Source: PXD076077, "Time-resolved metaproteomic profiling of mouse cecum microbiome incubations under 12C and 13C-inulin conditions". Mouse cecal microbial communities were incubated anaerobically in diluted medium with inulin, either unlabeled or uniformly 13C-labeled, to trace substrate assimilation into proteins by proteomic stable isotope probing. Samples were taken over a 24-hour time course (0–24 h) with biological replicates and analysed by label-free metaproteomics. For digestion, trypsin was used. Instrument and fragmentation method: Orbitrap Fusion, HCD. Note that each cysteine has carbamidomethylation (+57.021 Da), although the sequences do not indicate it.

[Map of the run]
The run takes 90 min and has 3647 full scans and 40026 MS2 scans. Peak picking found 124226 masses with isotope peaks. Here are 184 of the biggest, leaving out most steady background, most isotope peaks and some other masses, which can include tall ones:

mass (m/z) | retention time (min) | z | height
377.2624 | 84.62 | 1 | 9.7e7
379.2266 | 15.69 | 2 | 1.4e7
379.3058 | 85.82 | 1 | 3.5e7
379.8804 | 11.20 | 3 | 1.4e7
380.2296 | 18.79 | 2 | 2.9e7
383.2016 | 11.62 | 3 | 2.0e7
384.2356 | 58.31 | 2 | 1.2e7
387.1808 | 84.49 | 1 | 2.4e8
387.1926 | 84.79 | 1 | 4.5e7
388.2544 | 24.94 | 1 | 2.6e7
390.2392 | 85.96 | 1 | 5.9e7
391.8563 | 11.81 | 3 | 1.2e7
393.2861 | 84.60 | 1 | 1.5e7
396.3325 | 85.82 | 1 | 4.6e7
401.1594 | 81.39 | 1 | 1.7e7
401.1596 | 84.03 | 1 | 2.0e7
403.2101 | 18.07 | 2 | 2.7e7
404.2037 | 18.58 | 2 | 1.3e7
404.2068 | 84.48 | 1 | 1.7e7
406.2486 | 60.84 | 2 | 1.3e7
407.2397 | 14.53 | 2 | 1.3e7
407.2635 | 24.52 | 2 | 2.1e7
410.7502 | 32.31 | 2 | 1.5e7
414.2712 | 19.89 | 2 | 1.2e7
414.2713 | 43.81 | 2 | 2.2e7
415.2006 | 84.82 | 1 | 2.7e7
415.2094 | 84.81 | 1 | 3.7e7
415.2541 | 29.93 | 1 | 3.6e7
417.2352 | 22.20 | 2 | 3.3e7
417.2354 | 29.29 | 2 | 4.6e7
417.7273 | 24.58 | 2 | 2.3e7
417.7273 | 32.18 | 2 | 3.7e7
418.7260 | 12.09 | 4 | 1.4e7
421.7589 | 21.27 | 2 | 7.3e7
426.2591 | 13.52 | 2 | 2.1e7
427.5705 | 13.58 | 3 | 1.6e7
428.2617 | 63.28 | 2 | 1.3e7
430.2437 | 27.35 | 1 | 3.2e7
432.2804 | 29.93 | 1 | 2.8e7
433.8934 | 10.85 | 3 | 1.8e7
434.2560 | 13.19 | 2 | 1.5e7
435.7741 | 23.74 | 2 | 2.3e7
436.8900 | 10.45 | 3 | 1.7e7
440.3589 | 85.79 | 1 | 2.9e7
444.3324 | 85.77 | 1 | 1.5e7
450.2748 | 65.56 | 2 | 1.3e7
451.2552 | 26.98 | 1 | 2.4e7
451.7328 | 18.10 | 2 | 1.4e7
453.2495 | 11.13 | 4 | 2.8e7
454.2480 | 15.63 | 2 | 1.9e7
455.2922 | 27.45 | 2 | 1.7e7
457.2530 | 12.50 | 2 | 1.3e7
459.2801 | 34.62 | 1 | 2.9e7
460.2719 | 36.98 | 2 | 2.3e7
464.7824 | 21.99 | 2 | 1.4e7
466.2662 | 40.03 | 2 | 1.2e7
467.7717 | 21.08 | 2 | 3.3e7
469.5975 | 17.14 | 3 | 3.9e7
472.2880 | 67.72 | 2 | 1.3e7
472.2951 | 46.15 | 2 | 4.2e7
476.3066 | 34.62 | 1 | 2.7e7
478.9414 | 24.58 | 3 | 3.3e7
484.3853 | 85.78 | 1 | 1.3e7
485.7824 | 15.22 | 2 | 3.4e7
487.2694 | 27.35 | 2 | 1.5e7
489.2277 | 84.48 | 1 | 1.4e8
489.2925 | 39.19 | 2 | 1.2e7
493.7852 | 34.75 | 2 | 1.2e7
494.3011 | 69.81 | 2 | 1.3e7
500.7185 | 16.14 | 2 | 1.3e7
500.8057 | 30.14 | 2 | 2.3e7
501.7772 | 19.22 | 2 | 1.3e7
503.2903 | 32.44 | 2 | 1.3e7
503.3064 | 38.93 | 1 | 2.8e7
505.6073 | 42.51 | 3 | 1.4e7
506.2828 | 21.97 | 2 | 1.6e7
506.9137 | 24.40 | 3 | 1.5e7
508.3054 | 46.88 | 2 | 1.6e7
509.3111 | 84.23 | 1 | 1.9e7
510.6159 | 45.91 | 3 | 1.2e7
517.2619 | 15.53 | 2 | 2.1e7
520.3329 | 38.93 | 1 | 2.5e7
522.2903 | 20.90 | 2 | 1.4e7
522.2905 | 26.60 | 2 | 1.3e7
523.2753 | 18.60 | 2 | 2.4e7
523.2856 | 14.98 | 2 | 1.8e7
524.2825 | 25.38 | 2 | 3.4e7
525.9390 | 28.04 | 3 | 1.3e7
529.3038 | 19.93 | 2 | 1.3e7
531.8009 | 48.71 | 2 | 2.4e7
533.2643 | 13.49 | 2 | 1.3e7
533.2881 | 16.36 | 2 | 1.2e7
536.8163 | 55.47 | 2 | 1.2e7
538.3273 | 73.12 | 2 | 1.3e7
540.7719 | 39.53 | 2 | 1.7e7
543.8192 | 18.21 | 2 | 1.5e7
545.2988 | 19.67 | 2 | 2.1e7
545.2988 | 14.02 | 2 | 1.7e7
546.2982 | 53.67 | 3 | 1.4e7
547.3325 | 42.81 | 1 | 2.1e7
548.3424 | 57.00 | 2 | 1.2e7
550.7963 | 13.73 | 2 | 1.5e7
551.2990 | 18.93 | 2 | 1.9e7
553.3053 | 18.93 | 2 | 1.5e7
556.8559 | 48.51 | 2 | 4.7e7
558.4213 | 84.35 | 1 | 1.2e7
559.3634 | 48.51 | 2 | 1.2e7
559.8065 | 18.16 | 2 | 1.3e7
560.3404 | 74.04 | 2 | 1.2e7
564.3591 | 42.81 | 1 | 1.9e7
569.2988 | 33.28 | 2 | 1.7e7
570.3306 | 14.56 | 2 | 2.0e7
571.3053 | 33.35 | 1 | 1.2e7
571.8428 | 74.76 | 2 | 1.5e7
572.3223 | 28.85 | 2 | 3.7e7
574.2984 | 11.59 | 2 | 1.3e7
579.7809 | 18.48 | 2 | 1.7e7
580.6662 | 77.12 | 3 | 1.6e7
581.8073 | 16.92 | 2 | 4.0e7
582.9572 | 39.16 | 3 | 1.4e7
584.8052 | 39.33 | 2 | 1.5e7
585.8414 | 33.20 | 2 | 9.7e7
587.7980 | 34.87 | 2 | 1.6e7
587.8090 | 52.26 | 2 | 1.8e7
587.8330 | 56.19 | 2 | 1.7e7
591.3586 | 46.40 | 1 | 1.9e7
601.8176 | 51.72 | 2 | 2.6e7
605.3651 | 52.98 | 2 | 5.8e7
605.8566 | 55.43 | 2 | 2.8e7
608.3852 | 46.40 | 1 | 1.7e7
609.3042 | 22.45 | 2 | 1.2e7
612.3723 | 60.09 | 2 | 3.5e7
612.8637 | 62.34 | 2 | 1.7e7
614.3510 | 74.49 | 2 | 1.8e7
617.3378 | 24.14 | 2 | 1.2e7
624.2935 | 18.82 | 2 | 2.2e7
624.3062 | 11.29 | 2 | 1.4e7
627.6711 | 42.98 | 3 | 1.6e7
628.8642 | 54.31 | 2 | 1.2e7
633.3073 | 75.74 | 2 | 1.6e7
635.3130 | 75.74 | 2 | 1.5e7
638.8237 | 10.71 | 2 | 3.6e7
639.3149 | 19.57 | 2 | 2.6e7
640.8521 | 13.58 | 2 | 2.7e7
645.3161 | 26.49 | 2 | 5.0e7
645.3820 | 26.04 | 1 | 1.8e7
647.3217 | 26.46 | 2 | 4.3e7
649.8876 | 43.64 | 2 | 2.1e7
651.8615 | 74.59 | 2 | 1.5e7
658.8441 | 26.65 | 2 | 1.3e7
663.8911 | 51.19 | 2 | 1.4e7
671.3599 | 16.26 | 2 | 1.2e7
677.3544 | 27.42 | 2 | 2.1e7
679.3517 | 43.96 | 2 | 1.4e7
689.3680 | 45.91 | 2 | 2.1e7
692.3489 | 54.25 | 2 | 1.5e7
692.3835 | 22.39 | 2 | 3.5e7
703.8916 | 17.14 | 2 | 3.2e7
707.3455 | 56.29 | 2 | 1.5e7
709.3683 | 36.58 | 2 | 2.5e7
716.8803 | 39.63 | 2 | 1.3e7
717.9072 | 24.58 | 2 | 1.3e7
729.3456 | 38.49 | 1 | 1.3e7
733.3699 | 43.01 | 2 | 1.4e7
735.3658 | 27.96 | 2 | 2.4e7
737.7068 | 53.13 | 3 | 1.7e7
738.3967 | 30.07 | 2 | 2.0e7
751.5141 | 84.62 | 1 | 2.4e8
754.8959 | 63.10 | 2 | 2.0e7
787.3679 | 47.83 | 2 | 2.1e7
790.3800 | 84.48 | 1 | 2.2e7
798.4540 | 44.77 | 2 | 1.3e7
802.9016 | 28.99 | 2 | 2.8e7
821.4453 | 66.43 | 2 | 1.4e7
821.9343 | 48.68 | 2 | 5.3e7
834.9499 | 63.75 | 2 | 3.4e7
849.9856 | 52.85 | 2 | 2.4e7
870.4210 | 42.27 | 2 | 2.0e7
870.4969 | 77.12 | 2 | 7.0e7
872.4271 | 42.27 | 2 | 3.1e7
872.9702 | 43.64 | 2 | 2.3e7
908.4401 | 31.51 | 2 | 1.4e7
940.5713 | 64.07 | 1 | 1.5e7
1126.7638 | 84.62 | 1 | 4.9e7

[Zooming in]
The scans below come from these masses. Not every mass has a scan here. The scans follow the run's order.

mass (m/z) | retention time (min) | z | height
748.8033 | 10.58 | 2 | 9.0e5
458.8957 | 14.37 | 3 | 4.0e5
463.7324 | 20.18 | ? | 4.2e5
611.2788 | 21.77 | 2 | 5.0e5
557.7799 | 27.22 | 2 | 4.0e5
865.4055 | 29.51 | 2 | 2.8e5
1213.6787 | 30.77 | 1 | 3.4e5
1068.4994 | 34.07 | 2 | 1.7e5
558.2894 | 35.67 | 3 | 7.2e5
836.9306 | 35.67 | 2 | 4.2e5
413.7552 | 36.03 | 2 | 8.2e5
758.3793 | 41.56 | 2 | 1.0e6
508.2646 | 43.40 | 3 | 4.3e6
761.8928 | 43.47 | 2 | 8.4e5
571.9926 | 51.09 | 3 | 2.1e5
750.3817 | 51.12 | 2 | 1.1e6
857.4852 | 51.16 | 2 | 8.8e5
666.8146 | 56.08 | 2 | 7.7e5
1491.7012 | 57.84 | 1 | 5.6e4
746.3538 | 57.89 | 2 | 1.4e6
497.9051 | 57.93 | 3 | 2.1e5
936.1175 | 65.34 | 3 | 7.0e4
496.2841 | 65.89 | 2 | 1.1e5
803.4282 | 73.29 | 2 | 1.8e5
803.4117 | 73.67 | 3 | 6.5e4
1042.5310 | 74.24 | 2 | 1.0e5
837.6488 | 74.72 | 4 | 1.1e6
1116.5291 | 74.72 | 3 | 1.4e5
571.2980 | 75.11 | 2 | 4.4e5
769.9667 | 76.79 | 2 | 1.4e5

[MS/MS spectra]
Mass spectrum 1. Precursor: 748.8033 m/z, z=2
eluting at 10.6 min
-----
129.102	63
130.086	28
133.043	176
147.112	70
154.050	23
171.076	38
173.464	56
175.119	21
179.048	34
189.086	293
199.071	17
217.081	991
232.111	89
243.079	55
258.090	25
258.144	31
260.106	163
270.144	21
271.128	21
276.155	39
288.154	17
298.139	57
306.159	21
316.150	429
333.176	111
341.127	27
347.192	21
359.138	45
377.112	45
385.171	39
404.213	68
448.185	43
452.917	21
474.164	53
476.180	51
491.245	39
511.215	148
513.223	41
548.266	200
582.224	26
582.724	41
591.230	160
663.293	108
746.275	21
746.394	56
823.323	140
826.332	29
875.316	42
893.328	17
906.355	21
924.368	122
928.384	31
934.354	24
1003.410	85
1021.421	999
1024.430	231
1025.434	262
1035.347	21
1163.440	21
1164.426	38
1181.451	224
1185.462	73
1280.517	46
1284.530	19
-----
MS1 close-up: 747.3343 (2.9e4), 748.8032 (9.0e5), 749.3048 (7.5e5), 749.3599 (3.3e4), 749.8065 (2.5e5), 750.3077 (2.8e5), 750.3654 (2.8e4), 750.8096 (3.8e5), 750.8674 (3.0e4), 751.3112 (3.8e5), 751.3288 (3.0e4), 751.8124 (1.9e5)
Identified fragments: y1 +K (147.112), y2 +E (276.155), y3 +A (347.192), y4 +G (404.213), y5 +S (491.245), y6 +G (548.266), y7 +D (663.293), y8 +C (823.323), y9 +T (924.368), y10 +P (1021.421), y10(2+) (511.215), y11 +C (1181.451), y11(2+) (591.230), y12 +V (1280.517), b2 +SE (217.081), b3 +V (316.150), b4 +C (476.180), y1-H2O (129.102), y1-NH3 (130.086), y2-H2O (258.144), y9-H2O (906.355), y10-H2O (1003.410), y11-H2O (1163.440), y11-NH3 (1164.426), y11-H2O(2+) (582.224), b2-H2O (199.071), b3-H2O (298.139), a2 (189.086), a3 (288.154), a4 (448.185), int(VC-CO) (232.111), int(CP) (258.090), int(VC) (260.106), int(CPT-H2O) (341.127), int(CPT) (359.138), int(TCD) (377.112), int(PTCD) (474.164), immonium C(cam) (133.043)
Peptide: SEVCPTCDGSGAEK, 0.99

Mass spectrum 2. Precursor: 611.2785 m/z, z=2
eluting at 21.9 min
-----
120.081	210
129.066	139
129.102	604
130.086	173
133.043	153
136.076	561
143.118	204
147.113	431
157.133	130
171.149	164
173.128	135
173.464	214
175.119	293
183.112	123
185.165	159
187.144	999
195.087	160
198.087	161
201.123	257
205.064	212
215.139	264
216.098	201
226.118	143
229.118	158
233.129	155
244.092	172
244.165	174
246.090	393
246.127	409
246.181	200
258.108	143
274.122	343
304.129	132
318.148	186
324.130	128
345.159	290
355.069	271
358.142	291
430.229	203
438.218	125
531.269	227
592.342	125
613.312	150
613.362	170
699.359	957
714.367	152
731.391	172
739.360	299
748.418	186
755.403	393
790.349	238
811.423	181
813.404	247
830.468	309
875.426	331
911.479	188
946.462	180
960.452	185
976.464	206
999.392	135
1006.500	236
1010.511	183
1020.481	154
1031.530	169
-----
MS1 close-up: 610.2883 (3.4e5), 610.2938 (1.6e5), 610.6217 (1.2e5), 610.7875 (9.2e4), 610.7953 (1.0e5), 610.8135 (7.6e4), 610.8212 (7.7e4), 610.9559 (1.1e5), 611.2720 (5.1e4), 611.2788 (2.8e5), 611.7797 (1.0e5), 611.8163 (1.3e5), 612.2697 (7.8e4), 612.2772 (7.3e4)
Identified fragments: y1 +R (175.119), y4 +PQM (531.269), y6 +PA (699.359), y7 +N (813.404), y8 +Y (976.464), b2 +MN (246.090), immonium Y (136.076)
Peptide: MNYNPAPQMR, 0.99

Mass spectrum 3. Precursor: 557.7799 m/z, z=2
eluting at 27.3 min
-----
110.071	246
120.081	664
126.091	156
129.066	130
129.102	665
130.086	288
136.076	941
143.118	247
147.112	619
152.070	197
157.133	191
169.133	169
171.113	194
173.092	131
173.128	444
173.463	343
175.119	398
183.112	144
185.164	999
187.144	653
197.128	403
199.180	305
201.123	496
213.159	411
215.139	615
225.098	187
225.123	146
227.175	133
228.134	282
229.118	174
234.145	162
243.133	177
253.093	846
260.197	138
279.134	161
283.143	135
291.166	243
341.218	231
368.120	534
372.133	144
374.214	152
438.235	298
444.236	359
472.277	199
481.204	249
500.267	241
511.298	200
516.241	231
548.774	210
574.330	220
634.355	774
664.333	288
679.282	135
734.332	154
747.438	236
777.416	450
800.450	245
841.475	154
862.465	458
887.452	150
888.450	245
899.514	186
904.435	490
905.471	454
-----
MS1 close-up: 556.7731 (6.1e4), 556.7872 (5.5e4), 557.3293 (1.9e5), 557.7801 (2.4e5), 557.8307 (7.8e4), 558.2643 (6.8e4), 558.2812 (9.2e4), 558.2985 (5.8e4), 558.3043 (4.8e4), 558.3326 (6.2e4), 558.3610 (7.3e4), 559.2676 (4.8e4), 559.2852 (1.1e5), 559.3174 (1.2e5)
Identified fragments: y1 +K (147.112), y2 +S (234.145), y3 +G (291.166), y4 +F (438.235), y6 +PV (634.355), y7 +I (747.438), y8 +D (862.465), y9(2+) +H (500.267), b2 +DH (253.093), b3 +D (368.120), b4 +I (481.204), y1-H2O (129.102), y1-NH3 (130.086), a2 (225.098), p-H2O(2+) (548.774), immonium H (110.071), immonium F (120.081)
Peptide: DHDIPVFGSK, 0.99

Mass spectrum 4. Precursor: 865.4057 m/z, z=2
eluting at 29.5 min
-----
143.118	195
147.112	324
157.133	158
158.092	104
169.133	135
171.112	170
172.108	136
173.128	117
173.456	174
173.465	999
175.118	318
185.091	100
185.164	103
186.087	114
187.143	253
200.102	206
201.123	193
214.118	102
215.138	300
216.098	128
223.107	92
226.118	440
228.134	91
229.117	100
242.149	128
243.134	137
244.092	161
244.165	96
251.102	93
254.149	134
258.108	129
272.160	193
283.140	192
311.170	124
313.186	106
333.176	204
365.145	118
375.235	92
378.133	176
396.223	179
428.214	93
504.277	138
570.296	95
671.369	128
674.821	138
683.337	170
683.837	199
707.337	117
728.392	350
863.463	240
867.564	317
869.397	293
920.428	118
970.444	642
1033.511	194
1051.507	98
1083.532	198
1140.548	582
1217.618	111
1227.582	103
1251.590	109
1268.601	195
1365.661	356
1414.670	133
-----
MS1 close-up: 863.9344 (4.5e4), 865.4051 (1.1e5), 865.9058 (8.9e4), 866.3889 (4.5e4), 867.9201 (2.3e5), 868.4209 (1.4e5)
Identified fragments: y1 +R (175.118), y3 +TV (375.235), y4 +E (504.277), y7 +YSD (869.397), y8 +T (970.444), y9 +I (1083.532), y10 +G (1140.548), y11 +Q (1268.601), y12 +P (1365.661), y12(2+) (683.337), b2 +YS (251.102), b3 +N (365.145), y1-NH3 (158.092), y11-NH3 (1251.590), y12-NH3(2+) (674.821), a2 (223.107), int(GIT-H2O) (254.149), int(GIT) (272.160), int(PQG) (283.140), int(PQGI) (396.223), y12(2+) M+1 (683.837)
Peptide: YSNPQGITYSDETVR, 0.99

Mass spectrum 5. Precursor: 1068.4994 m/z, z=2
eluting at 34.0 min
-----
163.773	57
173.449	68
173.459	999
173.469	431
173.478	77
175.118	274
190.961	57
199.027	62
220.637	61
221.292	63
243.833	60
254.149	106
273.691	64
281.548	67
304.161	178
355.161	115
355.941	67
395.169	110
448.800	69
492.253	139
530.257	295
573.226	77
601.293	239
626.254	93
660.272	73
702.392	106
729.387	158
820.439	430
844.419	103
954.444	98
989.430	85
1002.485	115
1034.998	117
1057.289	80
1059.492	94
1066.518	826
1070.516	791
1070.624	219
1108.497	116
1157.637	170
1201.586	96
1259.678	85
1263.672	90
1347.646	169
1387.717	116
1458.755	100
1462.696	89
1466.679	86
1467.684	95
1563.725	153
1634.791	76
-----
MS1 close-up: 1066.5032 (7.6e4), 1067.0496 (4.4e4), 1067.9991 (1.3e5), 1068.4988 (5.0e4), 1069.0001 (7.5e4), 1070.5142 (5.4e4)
Identified fragments: y1 +R (175.118), y2 +E (304.161), y4 +PE (530.257), y5 +A (601.293), y6 +K (729.387), y7 +D (844.419)
Peptide: HGGADFTPFDMIDKAPEER at M+3, 0.85

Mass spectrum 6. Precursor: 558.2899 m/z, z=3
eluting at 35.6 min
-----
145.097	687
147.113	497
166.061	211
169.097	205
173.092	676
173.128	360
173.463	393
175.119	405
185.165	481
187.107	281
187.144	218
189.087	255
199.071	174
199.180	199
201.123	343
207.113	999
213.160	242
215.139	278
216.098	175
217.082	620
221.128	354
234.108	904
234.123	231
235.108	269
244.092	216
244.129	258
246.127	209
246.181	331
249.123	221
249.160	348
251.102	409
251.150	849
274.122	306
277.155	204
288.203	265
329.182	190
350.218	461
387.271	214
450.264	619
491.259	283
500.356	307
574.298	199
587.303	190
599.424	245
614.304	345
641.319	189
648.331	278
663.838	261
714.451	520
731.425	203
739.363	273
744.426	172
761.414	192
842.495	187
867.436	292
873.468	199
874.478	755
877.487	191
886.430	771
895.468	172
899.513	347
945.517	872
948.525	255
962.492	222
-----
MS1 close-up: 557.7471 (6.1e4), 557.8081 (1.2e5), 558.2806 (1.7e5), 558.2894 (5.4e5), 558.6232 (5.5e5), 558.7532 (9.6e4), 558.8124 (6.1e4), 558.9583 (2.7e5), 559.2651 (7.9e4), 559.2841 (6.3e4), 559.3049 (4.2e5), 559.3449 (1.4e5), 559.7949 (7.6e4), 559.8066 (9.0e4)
Identified fragments: y2 +TN (234.108), b2 +IH (251.150), b3 +V (350.218), b10(2+) (614.304), b11(2+) +V (663.838), y2-H2O (216.098), y2-NH3 (217.082), y3-H2O (329.182)
Peptide: IHVFDKETEQVITN, 0.90

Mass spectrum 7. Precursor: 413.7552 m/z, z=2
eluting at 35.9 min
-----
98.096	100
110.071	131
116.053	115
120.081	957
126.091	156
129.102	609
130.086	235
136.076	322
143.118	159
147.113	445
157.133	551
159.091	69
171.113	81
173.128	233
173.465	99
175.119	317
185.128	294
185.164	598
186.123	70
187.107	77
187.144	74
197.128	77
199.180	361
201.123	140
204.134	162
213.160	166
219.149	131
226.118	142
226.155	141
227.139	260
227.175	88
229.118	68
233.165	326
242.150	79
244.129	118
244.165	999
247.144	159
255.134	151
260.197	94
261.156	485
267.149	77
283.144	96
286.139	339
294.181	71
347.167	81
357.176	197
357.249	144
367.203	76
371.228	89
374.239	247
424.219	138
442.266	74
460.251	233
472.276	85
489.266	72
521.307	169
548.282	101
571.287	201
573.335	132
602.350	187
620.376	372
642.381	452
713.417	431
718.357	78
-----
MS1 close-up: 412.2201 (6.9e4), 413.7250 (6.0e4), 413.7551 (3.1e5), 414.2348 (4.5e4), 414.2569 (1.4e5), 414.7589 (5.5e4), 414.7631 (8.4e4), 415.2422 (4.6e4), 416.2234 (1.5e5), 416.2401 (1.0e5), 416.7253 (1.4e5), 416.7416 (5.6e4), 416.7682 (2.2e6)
Identified fragments: y1 +K (147.113), y2 +P (244.165), y3 +I (357.249), y4 +D (472.276), y6 +GI (642.381), y7 +A (713.417), b2 +IA (185.128), b3 +G (242.150), y1-H2O (129.102), y1-NH3 (130.086), y2-H2O (226.155), y2-NH3 (227.139), a2 (157.133), int(GID) (286.139), int(AGID) (357.176)
Peptide: IAGIDIPK, 0.50 or IAGIDLPK, 0.50
The I/L forms fit the peaks equally well.

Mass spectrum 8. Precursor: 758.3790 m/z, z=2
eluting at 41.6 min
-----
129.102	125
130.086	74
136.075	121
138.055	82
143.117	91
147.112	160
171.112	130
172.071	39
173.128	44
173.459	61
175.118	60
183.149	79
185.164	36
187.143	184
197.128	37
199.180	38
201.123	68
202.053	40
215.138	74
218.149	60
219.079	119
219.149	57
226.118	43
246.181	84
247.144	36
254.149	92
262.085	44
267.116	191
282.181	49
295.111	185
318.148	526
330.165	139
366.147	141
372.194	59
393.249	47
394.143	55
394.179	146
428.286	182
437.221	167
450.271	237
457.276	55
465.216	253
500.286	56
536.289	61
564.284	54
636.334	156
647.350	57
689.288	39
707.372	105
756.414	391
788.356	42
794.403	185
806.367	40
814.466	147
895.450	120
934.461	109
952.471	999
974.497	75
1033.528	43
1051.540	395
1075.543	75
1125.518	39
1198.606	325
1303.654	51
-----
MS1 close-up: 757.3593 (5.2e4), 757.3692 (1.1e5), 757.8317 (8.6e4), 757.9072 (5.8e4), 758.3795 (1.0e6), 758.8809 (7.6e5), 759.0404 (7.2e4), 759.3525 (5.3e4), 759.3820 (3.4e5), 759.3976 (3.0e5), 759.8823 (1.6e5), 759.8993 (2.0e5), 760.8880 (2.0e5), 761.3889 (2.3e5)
Identified fragments: y1 +K (147.112), y2 +V (246.181), y3 +F (393.249), y4 +G (450.271), y6 +GE (636.334), y7 +A (707.372), y8 +S (794.403), y9 +T (895.450), y10 +G (952.471), y11 +V (1051.540), y12 +F (1198.606), b2 +VA (171.112), b3 +M(ox) (318.148), b4 +F (465.216), b5 +V (564.284), y1-H2O (129.102), y1-NH3 (130.086), y10-H2O (934.461), y11-H2O (1033.528), b3-CH4SO (254.149), b5-CH4SO (500.286), a2 (143.117), a4 (437.221), a5 (536.289), int(AM(ox)) (219.079), int(FV-CO) (219.149), int(FV) (247.144), int(M(ox)F-CO) (267.116), int(M(ox)F) (295.111), int(AM(ox)F) (366.147), int(M(ox)FV) (394.179)
Peptide: VAM(ox)FVGTSAGEGFVK, 0.99

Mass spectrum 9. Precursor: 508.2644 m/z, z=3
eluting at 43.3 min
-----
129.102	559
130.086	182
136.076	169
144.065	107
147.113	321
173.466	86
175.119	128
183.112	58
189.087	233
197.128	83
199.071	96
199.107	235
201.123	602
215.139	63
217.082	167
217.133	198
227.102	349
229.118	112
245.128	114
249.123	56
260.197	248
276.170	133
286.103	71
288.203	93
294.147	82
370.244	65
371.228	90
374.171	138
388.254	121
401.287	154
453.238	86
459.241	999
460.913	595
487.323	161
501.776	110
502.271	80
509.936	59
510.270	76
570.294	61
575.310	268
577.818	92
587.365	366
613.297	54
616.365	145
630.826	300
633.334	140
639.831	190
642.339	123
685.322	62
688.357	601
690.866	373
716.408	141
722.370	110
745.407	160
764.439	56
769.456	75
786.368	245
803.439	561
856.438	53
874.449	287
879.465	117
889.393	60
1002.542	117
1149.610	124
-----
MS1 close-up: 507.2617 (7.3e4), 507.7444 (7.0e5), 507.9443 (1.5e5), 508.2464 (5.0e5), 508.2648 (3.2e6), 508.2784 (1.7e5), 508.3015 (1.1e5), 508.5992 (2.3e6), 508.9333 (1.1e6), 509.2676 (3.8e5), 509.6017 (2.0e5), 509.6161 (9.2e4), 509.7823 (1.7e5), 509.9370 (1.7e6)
Identified fragments: y1 +K (147.113), y2 +L (260.197), y3 +Q (388.254), y4 +V (487.323), y5 +E (616.365), y6 +E (745.407), y7 +E (874.449), y8 +K (1002.542), y8(2+) (501.776), y9 +F (1149.610), y9(2+) (575.310), y10(2+) +E (639.831), y11(2+) +P (688.357), y11(3+) (459.241), b2 +FP (245.128), b3 +E (374.171), y1-H2O (129.102), y1-NH3 (130.086), y3-H2O (370.244), y3-NH3 (371.228), y7-H2O (856.438), y10-H2O(2+) (630.826), a2 (217.133)
Peptide: FPEFKEEEVQLK, 0.99

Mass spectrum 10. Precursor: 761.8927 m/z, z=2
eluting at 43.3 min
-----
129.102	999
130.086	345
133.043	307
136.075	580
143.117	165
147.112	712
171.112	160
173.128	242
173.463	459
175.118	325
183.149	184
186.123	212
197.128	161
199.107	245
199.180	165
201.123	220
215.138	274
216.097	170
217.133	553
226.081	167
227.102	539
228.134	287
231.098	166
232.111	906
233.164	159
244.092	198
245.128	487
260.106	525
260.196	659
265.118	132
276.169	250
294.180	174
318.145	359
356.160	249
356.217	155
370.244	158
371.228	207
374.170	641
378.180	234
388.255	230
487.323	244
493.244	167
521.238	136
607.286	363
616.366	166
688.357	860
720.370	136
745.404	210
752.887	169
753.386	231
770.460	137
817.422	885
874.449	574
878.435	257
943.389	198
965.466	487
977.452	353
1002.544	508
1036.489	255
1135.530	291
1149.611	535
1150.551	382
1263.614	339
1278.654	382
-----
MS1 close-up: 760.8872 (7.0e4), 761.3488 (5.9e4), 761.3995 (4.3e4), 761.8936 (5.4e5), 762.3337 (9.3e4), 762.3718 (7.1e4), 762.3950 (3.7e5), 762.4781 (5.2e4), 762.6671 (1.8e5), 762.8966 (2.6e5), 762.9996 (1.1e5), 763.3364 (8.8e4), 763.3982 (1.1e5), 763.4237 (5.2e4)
Same neutral mass as scan 9, in a different charge state and at about the same time. Recurring here: that scan's y3, y4, y5, y6, y7, y8, y9 and y11(2+).
Identified fragments: y1 +K (147.112), y2 +L (260.196), y3 +Q (388.255), y4 +V (487.323), y5 +E (616.366), y6 +E (745.404), y7 +E (874.449), y8 +K (1002.544), y9 +F (1149.611), y10 +E (1278.654), y11(2+) +P (688.357), b2 +FP (245.128), b3 +E (374.170), b4 +F (521.238), b9 (1135.530), y1-H2O (129.102), y1-NH3 (130.086), y3-H2O (370.244), y3-NH3 (371.228), b3-H2O (356.160), a2 (217.133), a4 (493.244), p-H2O(2+) (752.887), int(PE-CO) (199.107), int(PE) (227.102), int(VQ) (228.134), int(FK) (276.169), p-H2O(2+) M+1 (753.386)
Peptide: FPEFKEEEVQLK, 0.99

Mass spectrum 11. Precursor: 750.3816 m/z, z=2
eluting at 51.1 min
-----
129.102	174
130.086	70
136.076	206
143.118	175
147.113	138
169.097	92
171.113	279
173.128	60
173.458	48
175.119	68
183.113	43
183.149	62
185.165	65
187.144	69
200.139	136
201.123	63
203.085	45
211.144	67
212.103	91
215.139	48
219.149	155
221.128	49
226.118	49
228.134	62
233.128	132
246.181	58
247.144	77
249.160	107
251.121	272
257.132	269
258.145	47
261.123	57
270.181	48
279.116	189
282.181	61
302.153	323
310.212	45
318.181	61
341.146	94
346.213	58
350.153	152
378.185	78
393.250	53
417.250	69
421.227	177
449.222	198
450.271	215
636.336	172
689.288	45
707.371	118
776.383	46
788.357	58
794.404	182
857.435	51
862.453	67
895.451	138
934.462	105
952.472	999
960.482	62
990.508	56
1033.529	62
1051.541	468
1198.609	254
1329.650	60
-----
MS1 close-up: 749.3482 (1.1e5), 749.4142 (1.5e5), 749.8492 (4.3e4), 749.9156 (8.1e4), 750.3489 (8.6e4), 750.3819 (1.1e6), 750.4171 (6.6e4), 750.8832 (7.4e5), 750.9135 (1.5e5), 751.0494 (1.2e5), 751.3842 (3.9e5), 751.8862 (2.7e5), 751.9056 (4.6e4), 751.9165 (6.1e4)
Relative to scan 8, the neutral mass is about 15.99 Da lighter. Shared peaks include that scan's y4, y6, y7, y8, y9, y10, y11 and y12. Moved by the same mass: scan 8's b3 to 302.153, b4 to 449.222.
Identified fragments: y1 +K (147.113), y2 +V (246.181), y3 +F (393.250), y4 +G (450.271), y6 +GE (636.336), y7 +A (707.371), y8 +S (794.404), y9 +T (895.451), y10 +G (952.472), y11 +V (1051.541), y12 +F (1198.609), y13 +M (1329.650), b2 +VA (171.113), b3 +M (302.153), b4 +F (449.222), y1-H2O (129.102), y1-NH3 (130.086), y10-H2O (934.462), y11-H2O (1033.529), a2 (143.118), a4 (421.227), int(AM) (203.085), int(FV-CO) (219.149), int(FV) (247.144), int(MF-CO) (251.121), int(VGT) (258.145), int(MF) (279.116), int(AMF) (350.153), int(MFV) (378.185)
Peptide: VAMFVGTSAGEGFVK, 0.99

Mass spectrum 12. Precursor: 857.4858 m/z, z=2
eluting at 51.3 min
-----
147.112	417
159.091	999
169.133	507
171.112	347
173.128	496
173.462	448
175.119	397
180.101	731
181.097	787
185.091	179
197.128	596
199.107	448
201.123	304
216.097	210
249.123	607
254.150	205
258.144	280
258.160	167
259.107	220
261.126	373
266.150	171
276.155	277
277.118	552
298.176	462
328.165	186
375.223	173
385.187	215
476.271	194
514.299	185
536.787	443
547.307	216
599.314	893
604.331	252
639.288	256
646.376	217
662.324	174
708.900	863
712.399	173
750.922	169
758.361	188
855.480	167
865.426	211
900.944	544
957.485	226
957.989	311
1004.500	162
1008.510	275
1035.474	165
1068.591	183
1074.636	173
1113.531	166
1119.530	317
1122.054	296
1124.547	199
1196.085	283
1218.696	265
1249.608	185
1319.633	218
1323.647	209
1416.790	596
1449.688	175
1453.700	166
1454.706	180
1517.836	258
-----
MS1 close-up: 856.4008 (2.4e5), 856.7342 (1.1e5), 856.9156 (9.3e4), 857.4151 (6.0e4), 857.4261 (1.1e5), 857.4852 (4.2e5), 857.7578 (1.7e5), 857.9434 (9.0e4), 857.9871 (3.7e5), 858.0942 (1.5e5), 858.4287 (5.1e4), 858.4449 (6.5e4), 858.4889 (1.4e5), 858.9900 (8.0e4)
Identified fragments: y1 +K (147.112), y2 +E (276.155), y3 +V (375.223), y4 +T (476.271), y5 +A (547.307), y6 +V (646.376), y10 (1074.636), y12 +GS (1218.696), y14 +PT (1416.790), y14(2+) (708.900), y15 +T (1517.836), b2 +VP (197.128), b3 +T (298.176), b11 (1068.591), y2-H2O (258.144), a2 (169.133)
Peptide: VPTPTGSTTILVATVEK, 0.99

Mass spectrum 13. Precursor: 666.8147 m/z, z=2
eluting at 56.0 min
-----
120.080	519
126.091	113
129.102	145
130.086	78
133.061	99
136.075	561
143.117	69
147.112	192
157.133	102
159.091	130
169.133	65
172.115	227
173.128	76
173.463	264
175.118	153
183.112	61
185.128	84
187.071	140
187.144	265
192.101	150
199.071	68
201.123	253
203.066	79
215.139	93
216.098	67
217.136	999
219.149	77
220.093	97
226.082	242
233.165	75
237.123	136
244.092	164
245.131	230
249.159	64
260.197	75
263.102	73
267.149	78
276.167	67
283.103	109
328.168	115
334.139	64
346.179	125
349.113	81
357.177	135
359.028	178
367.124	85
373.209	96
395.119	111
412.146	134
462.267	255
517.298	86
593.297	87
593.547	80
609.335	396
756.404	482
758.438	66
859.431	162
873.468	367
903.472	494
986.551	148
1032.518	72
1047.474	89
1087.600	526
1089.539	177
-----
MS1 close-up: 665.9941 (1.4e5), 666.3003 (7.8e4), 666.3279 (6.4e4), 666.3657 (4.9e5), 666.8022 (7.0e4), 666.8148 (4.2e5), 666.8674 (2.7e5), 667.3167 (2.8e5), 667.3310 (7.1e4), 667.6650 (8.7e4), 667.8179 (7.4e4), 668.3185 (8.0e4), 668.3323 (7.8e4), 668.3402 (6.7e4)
Identified fragments: y1 +R (175.118), y2 +T (276.167), y4 +SV (462.267), y5 +F (609.335), y6 +F (756.404), y7 +F (903.472), y8 +E (1032.518), y9 +G (1089.539), b2 +EN (244.092), b2-H2O (226.082), b3-H2O (283.103), b4-H2O (412.146), a2 (216.098), int(GEF) (334.139), immonium F (120.080)
Peptide: ENGEFFFSVTR, 0.99

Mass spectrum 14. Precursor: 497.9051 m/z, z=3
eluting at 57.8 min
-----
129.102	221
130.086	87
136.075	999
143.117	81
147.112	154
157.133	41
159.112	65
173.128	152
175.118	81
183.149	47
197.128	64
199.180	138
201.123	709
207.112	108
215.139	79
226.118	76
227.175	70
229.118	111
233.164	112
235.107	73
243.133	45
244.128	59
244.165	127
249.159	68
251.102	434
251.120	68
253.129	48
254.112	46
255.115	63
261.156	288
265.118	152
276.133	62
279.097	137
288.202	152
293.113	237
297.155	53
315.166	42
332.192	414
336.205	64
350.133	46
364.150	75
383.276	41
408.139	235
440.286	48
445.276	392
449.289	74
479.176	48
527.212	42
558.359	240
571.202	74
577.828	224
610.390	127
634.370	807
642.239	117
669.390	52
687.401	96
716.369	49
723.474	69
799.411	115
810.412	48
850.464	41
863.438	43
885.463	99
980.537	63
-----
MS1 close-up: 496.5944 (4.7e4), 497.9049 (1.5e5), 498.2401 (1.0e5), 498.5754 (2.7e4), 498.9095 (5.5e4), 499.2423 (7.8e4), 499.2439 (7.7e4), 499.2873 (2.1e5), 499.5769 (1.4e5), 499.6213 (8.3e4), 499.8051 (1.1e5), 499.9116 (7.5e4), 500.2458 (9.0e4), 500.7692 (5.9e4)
Identified fragments: y1 +K (147.112), y2 +N (261.156), y3 +A (332.192), y4 +I (445.276), y5 +I (558.359), y6 +E (687.401), y7 +Y (850.464), b2 +DY (279.097), b3 +E (408.139), b4 +Y (571.202), b5 +A (642.239), y1-H2O (129.102), y1-NH3 (130.086), y2-NH3 (244.128), y3-NH3 (315.166), y6-H2O (669.390), a2 (251.102), int(II-CO) (199.180), int(YA-CO) (207.112), int(EI-CO) (215.139), int(II) (227.175), int(YA) (235.107), int(EI) (243.133), int(YE-CO) (265.118), int(YE) (293.113), int(EYA) (364.150), int(YEYA) (527.212), immonium Y (136.075)
Peptide: DYEYAYEIIANK, 0.99

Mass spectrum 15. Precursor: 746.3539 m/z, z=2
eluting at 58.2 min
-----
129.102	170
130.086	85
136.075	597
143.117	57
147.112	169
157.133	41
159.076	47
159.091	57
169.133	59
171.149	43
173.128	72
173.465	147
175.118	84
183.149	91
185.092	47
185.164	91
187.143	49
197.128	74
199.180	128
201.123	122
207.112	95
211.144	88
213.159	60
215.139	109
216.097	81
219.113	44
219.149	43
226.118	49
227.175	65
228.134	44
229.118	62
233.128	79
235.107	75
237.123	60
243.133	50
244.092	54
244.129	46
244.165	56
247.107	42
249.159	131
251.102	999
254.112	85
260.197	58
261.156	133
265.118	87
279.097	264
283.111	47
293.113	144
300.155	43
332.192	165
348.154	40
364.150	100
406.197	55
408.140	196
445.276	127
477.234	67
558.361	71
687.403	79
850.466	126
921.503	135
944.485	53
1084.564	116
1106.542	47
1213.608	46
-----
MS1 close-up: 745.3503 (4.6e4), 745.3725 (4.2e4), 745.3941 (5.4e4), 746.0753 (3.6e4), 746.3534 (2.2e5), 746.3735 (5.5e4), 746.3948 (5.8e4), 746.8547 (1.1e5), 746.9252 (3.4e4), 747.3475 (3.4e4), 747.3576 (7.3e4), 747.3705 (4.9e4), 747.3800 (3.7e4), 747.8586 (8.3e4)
Same neutral mass as scan 14, in a different charge state and at about the same time. Recurring here: scan 14's b3, y1, y2, y3, y4, y5, y6 and y7.
Identified fragments: y1 +K (147.112), y2 +N (261.156), y3 +A (332.192), y4 +I (445.276), y5 +I (558.361), y6 +E (687.403), y7 +Y (850.466), y8 +A (921.503), y9 +Y (1084.564), y10 +E (1213.608), b2 +DY (279.097), b3 +E (408.140), y1-H2O (129.102), y1-NH3 (130.086), y2-NH3 (244.129), a2 (251.102), int(II-CO) (199.180), int(YA-CO) (207.112), int(EI-CO) (215.139), int(II) (227.175), int(YA) (235.107), int(EI) (243.133), int(YE-CO) (265.118), int(YE) (293.113), int(EYA) (364.150), int(YEI) (406.197), int(AYEI) (477.234), immonium Y (136.075)
Peptide: DYEYAYEIIANK, 0.99

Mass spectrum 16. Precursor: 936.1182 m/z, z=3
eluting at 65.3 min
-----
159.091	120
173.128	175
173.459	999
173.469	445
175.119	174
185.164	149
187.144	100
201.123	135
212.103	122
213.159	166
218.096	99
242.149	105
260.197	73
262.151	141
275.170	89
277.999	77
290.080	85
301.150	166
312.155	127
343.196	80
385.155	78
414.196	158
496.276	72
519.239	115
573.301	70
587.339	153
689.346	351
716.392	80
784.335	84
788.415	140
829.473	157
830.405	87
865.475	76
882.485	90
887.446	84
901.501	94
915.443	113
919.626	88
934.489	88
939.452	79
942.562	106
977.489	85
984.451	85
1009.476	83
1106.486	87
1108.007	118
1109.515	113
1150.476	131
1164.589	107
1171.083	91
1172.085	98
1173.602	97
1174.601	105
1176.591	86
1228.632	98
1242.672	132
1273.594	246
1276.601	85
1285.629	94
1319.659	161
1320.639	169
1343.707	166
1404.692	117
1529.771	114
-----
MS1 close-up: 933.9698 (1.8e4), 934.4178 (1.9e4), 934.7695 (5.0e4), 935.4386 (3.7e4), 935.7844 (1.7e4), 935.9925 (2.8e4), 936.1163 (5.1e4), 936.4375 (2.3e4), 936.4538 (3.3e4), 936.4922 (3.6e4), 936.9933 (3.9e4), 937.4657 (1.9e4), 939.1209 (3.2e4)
Identified fragments: y2 +QK (275.170), y4 +ED (519.239), y6 +GI (689.346), y7 +V (788.415), y8 +L (901.501), y11 +NGT (1173.602), y12 +M(ox) (1320.639), b2 +TV (201.123), b10 (915.443), b9-H2O (784.335), a2 (173.128), a10 (887.446), int(AGI) (242.149), immonium W (159.091), y11 M+1 (1174.601)
Peptide: TVTDGEAAGIVNGNWM(ox)NGTLVGIEDQK at M+1, 0.90

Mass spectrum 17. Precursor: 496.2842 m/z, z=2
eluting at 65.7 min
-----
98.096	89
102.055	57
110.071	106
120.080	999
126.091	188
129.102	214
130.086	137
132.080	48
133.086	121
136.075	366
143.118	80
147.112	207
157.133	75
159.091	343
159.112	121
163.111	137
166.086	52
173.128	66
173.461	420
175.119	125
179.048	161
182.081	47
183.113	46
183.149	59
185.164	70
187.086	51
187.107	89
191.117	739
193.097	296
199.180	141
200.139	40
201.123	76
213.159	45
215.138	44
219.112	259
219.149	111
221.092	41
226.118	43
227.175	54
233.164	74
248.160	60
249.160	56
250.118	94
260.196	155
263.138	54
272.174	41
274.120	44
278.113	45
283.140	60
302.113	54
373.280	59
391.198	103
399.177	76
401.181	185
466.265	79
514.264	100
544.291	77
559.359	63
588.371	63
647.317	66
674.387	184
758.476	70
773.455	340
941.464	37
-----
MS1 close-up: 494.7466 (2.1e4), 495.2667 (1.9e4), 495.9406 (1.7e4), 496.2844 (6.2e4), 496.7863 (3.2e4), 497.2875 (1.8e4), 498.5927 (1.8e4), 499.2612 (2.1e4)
Identified fragments: y1 +K (147.112), y2 +I (260.196), y3 +I (373.280), y4 +W (559.359), y5 +D (674.387), y6 +V (773.455), b2 +AF (219.112), y1-H2O (129.102), y1-NH3 (130.086), a2 (191.117), int(II-CO) (199.180), int(II) (227.175), int(DW-CO) (274.120), int(DW) (302.113), int(VDW) (401.181), int(VDWI) (514.264), immonium F (120.080), immonium W (159.091)
Peptide: AFVDWIIK, 0.99

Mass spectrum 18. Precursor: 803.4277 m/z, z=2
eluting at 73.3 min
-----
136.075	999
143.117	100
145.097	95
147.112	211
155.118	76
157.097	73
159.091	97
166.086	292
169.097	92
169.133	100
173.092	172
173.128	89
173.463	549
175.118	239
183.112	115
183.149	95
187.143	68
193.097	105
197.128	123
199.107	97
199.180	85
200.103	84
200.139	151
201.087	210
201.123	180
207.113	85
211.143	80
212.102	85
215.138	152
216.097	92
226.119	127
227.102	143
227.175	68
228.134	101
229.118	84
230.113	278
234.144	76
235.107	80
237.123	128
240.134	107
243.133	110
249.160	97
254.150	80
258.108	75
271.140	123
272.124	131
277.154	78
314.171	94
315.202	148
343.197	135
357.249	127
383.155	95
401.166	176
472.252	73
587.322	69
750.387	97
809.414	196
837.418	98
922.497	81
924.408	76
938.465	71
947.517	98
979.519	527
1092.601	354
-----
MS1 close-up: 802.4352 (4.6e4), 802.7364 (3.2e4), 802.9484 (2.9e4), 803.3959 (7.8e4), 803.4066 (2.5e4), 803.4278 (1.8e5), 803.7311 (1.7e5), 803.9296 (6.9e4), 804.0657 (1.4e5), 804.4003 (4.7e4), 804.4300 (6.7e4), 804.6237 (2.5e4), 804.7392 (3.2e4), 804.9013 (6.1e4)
Identified fragments: y1 +R (175.118), y6 (809.414), y7 +I (922.497), y8 +G (979.519), y9 +L (1092.601), b2 +EA (201.087), b3 +A (272.124), b4 +E (401.166), b4-H2O (383.155), a2 (173.092), int(AEI) (314.171), immonium Y (136.075)
Peptide: EAAEILGITEYLQR, 0.99

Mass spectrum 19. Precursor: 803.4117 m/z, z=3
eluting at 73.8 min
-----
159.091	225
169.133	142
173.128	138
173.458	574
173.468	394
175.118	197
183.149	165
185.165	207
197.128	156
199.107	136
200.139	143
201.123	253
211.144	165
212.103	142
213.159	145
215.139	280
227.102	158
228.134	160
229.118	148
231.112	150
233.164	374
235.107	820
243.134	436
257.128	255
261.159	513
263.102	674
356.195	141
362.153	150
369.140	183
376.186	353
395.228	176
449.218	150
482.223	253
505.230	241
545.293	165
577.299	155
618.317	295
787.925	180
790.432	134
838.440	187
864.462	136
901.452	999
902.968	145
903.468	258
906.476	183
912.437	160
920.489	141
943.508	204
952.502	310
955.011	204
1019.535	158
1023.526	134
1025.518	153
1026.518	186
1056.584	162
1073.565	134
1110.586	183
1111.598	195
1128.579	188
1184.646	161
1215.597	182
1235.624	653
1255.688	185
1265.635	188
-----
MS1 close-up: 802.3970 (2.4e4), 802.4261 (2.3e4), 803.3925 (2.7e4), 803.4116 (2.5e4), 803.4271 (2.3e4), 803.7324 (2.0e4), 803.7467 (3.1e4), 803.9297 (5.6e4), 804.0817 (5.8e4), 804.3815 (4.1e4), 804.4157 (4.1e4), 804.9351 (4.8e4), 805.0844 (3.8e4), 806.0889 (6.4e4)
Identified fragments: y9 (901.452), y11 +NI (1128.579), y12 +H (1265.635), y15(2+) +PVL (787.925), y16(2+) +T (838.440), y17(2+) +E (902.968), y18(2+) +V (952.502), b2 +DF (263.102), b3 +L (376.186), b4 +E (505.230), y18-H2O(2+) (943.508), a2 (235.107), int(PGG) (212.103), y17(2+) M+1 (903.468)
Peptide: DFLEVETPVLHNIPGGAEARPF, 0.90

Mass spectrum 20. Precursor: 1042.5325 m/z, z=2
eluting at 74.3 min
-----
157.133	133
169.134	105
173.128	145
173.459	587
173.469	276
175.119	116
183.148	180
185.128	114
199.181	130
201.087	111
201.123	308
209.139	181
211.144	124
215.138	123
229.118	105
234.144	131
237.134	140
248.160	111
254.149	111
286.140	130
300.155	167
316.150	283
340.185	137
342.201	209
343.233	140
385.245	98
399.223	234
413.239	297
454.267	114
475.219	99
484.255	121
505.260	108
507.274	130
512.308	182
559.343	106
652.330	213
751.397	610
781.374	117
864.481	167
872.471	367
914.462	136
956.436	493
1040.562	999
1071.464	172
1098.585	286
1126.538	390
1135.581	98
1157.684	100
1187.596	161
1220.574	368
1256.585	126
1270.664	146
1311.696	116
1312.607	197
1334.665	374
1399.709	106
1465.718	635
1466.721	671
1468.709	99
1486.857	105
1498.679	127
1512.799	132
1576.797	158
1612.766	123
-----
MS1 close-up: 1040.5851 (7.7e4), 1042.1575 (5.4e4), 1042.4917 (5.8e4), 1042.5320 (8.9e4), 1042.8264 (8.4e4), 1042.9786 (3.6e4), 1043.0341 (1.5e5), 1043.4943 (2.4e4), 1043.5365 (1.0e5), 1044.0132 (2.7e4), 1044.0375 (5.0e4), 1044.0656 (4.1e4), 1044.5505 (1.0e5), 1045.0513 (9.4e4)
Identified fragments: y2 +SK (234.144), y5 +SSV (507.274), y7 +PF (751.397), y8 +L (864.481), y10 +SF (1098.585), y12 +NV (1311.696), b2 +SL (201.123), b3 +D (316.150), b11 (1220.574), a2 (173.128)
Peptide: SLDLSQENVSFLPFSSVSK, 0.85

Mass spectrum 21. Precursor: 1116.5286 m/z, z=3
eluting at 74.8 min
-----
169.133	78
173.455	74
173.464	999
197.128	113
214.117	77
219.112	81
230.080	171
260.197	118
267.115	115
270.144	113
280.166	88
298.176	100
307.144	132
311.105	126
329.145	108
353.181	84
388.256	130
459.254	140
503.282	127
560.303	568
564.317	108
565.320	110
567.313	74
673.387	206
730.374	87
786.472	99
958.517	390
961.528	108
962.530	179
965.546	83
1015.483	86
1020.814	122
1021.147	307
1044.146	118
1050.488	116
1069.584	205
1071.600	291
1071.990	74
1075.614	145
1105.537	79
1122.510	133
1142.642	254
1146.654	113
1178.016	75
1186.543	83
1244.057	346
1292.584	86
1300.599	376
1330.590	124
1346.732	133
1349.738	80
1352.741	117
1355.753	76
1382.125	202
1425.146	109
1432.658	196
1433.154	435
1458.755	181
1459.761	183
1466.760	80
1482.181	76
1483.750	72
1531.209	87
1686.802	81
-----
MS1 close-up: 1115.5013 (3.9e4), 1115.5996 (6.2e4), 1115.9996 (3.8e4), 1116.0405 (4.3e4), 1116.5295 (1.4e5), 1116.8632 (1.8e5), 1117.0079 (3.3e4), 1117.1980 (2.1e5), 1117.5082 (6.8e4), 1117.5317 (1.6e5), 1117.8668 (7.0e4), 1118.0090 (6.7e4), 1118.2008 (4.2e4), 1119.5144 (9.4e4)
Identified fragments: y2 +CK (307.144), y10 (1330.590), y17(2+) (1071.990), y18(2+) +T (1122.510), y19(2+) +Q (1186.543), y20(2+) +D (1244.057), y21(2+) +I (1300.599), y22(2+) +Y (1382.125), y23(2+) +T (1432.658), y24(2+) +V (1482.181), y25(3+) +P (1020.814), y19-NH3(2+) (1178.016), b3-H2O (270.144), b6-H2O (567.313), b7-H2O (730.374), int(PVT-H2O) (280.166), int(PVT) (298.176), y25(3+) M+1 (1021.147), y23(2+) M+1 (1433.154)
Peptide: LSSPVTYIDQTDDNIIIETLNHEHYECK, 0.90

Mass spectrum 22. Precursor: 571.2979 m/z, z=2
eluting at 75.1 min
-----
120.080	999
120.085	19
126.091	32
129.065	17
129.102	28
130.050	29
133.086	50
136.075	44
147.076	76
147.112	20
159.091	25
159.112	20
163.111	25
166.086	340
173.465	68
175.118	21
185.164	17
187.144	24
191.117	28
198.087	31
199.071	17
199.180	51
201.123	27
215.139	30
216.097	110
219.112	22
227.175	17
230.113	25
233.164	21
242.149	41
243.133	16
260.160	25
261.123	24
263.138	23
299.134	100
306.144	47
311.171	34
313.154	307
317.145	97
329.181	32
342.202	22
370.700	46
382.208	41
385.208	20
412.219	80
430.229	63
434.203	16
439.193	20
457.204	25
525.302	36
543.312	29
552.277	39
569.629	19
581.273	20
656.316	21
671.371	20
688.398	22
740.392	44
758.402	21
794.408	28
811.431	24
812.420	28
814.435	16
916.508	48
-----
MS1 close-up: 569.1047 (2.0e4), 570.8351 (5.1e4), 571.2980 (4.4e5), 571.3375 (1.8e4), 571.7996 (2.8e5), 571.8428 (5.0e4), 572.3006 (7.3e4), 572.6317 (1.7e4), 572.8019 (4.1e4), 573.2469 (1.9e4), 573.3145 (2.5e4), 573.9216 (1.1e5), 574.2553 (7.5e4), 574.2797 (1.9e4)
Identified fragments: y1 +F (166.086), y2 +F (313.154), b2 +TN (216.097), b3 +T (317.145), b4 +I (430.229), b5 +L (543.312), b6 +Q (671.371), b7 +S (758.402), y5-H2O (581.273), b2-H2O (198.087), b2-NH3 (199.071), b3-H2O (299.134), b4-H2O (412.219), b5-H2O (525.302), b7-H2O (740.392), b8-H2O (811.431), b8-NH3 (812.420), int(TI-CO) (187.144), int(AF-CO) (191.117), int(IL-CO) (199.180), int(TI) (215.139), int(AF) (219.112), int(IL) (227.175), int(LQ) (242.149), int(SAF) (306.144), int(NTI-H2O) (311.171), int(NTI) (329.181), int(QSAF) (434.203), immonium F (120.080)
Peptide: TNTILQSAFF, 0.99

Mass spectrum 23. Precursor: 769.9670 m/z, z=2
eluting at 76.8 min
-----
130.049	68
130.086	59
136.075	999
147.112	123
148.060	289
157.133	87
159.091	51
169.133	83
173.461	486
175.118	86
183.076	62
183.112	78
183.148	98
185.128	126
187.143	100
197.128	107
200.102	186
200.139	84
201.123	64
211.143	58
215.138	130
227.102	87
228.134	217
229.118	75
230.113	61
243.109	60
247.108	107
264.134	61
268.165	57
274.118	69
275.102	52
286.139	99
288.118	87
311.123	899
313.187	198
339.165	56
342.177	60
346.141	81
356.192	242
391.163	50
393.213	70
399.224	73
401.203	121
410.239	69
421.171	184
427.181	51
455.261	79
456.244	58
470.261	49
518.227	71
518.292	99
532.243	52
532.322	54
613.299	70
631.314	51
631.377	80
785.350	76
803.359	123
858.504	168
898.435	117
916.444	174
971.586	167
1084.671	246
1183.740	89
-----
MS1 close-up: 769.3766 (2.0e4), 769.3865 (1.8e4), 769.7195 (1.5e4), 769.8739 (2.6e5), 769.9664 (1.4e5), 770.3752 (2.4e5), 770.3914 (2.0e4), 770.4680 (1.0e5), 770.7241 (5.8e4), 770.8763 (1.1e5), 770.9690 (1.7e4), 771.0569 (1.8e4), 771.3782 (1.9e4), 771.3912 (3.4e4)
Identified fragments: y1 +K (147.112), y5 (518.292), y6 +L (631.377), y8 +NL (858.504), y9 +L (971.586), y10 +L (1084.671), y11 +V (1183.740), b2 +LN (228.134), b3 +Q (356.192), b4 +V (455.261), y1-NH3 (130.086), b3-NH3 (339.165), a2 (200.139), int(NQV) (342.177)
Peptide: LNQVLLNLLSNAVK, 0.50 or LNQVLINLLSNAVK, 0.50
The I/L forms fit the peaks equally well.

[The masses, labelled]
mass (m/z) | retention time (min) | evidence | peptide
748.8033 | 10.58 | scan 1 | SEVCPTCDGSGAEK
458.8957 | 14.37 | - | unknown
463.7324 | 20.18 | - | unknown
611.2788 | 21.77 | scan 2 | MNYNPAPQMR
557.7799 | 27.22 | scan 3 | DHDIPVFGSK
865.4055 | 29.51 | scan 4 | YSNPQGITYSDETVR
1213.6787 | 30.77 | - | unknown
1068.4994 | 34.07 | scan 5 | HGGADFTPFDMIDKAPEER at M+3
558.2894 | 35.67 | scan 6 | IHVFDKETEQVITN
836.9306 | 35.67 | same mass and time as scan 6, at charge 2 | IHVFDKETEQVITN
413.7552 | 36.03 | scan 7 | IAGIDIPK (I or L uncertain)
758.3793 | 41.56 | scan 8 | VAM(ox)FVGTSAGEGFVK
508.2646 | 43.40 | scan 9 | FPEFKEEEVQLK
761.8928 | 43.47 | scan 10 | FPEFKEEEVQLK
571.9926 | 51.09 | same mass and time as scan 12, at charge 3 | VPTPTGSTTILVATVEK
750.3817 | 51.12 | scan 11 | VAMFVGTSAGEGFVK
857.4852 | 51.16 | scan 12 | VPTPTGSTTILVATVEK
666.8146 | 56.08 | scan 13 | ENGEFFFSVTR
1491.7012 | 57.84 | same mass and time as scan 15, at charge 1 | DYEYAYEIIANK
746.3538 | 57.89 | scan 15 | DYEYAYEIIANK
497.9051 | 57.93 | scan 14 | DYEYAYEIIANK
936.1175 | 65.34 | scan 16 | TVTDGEAAGIVNGNWM(ox)NGTLVGIEDQK at M+1
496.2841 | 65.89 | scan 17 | AFVDWIIK
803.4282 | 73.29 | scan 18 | EAAEILGITEYLQR
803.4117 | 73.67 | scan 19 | DFLEVETPVLHNIPGGAEARPF
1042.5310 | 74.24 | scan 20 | SLDLSQENVSFLPFSSVSK
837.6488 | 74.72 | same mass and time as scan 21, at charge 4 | LSSPVTYIDQTDDNIIIETLNHEHYECK
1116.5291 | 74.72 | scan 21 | LSSPVTYIDQTDDNIIIETLNHEHYECK
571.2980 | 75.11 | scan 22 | TNTILQSAFF
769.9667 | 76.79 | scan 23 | LNQVLLNLLSNAVK (I or L uncertain)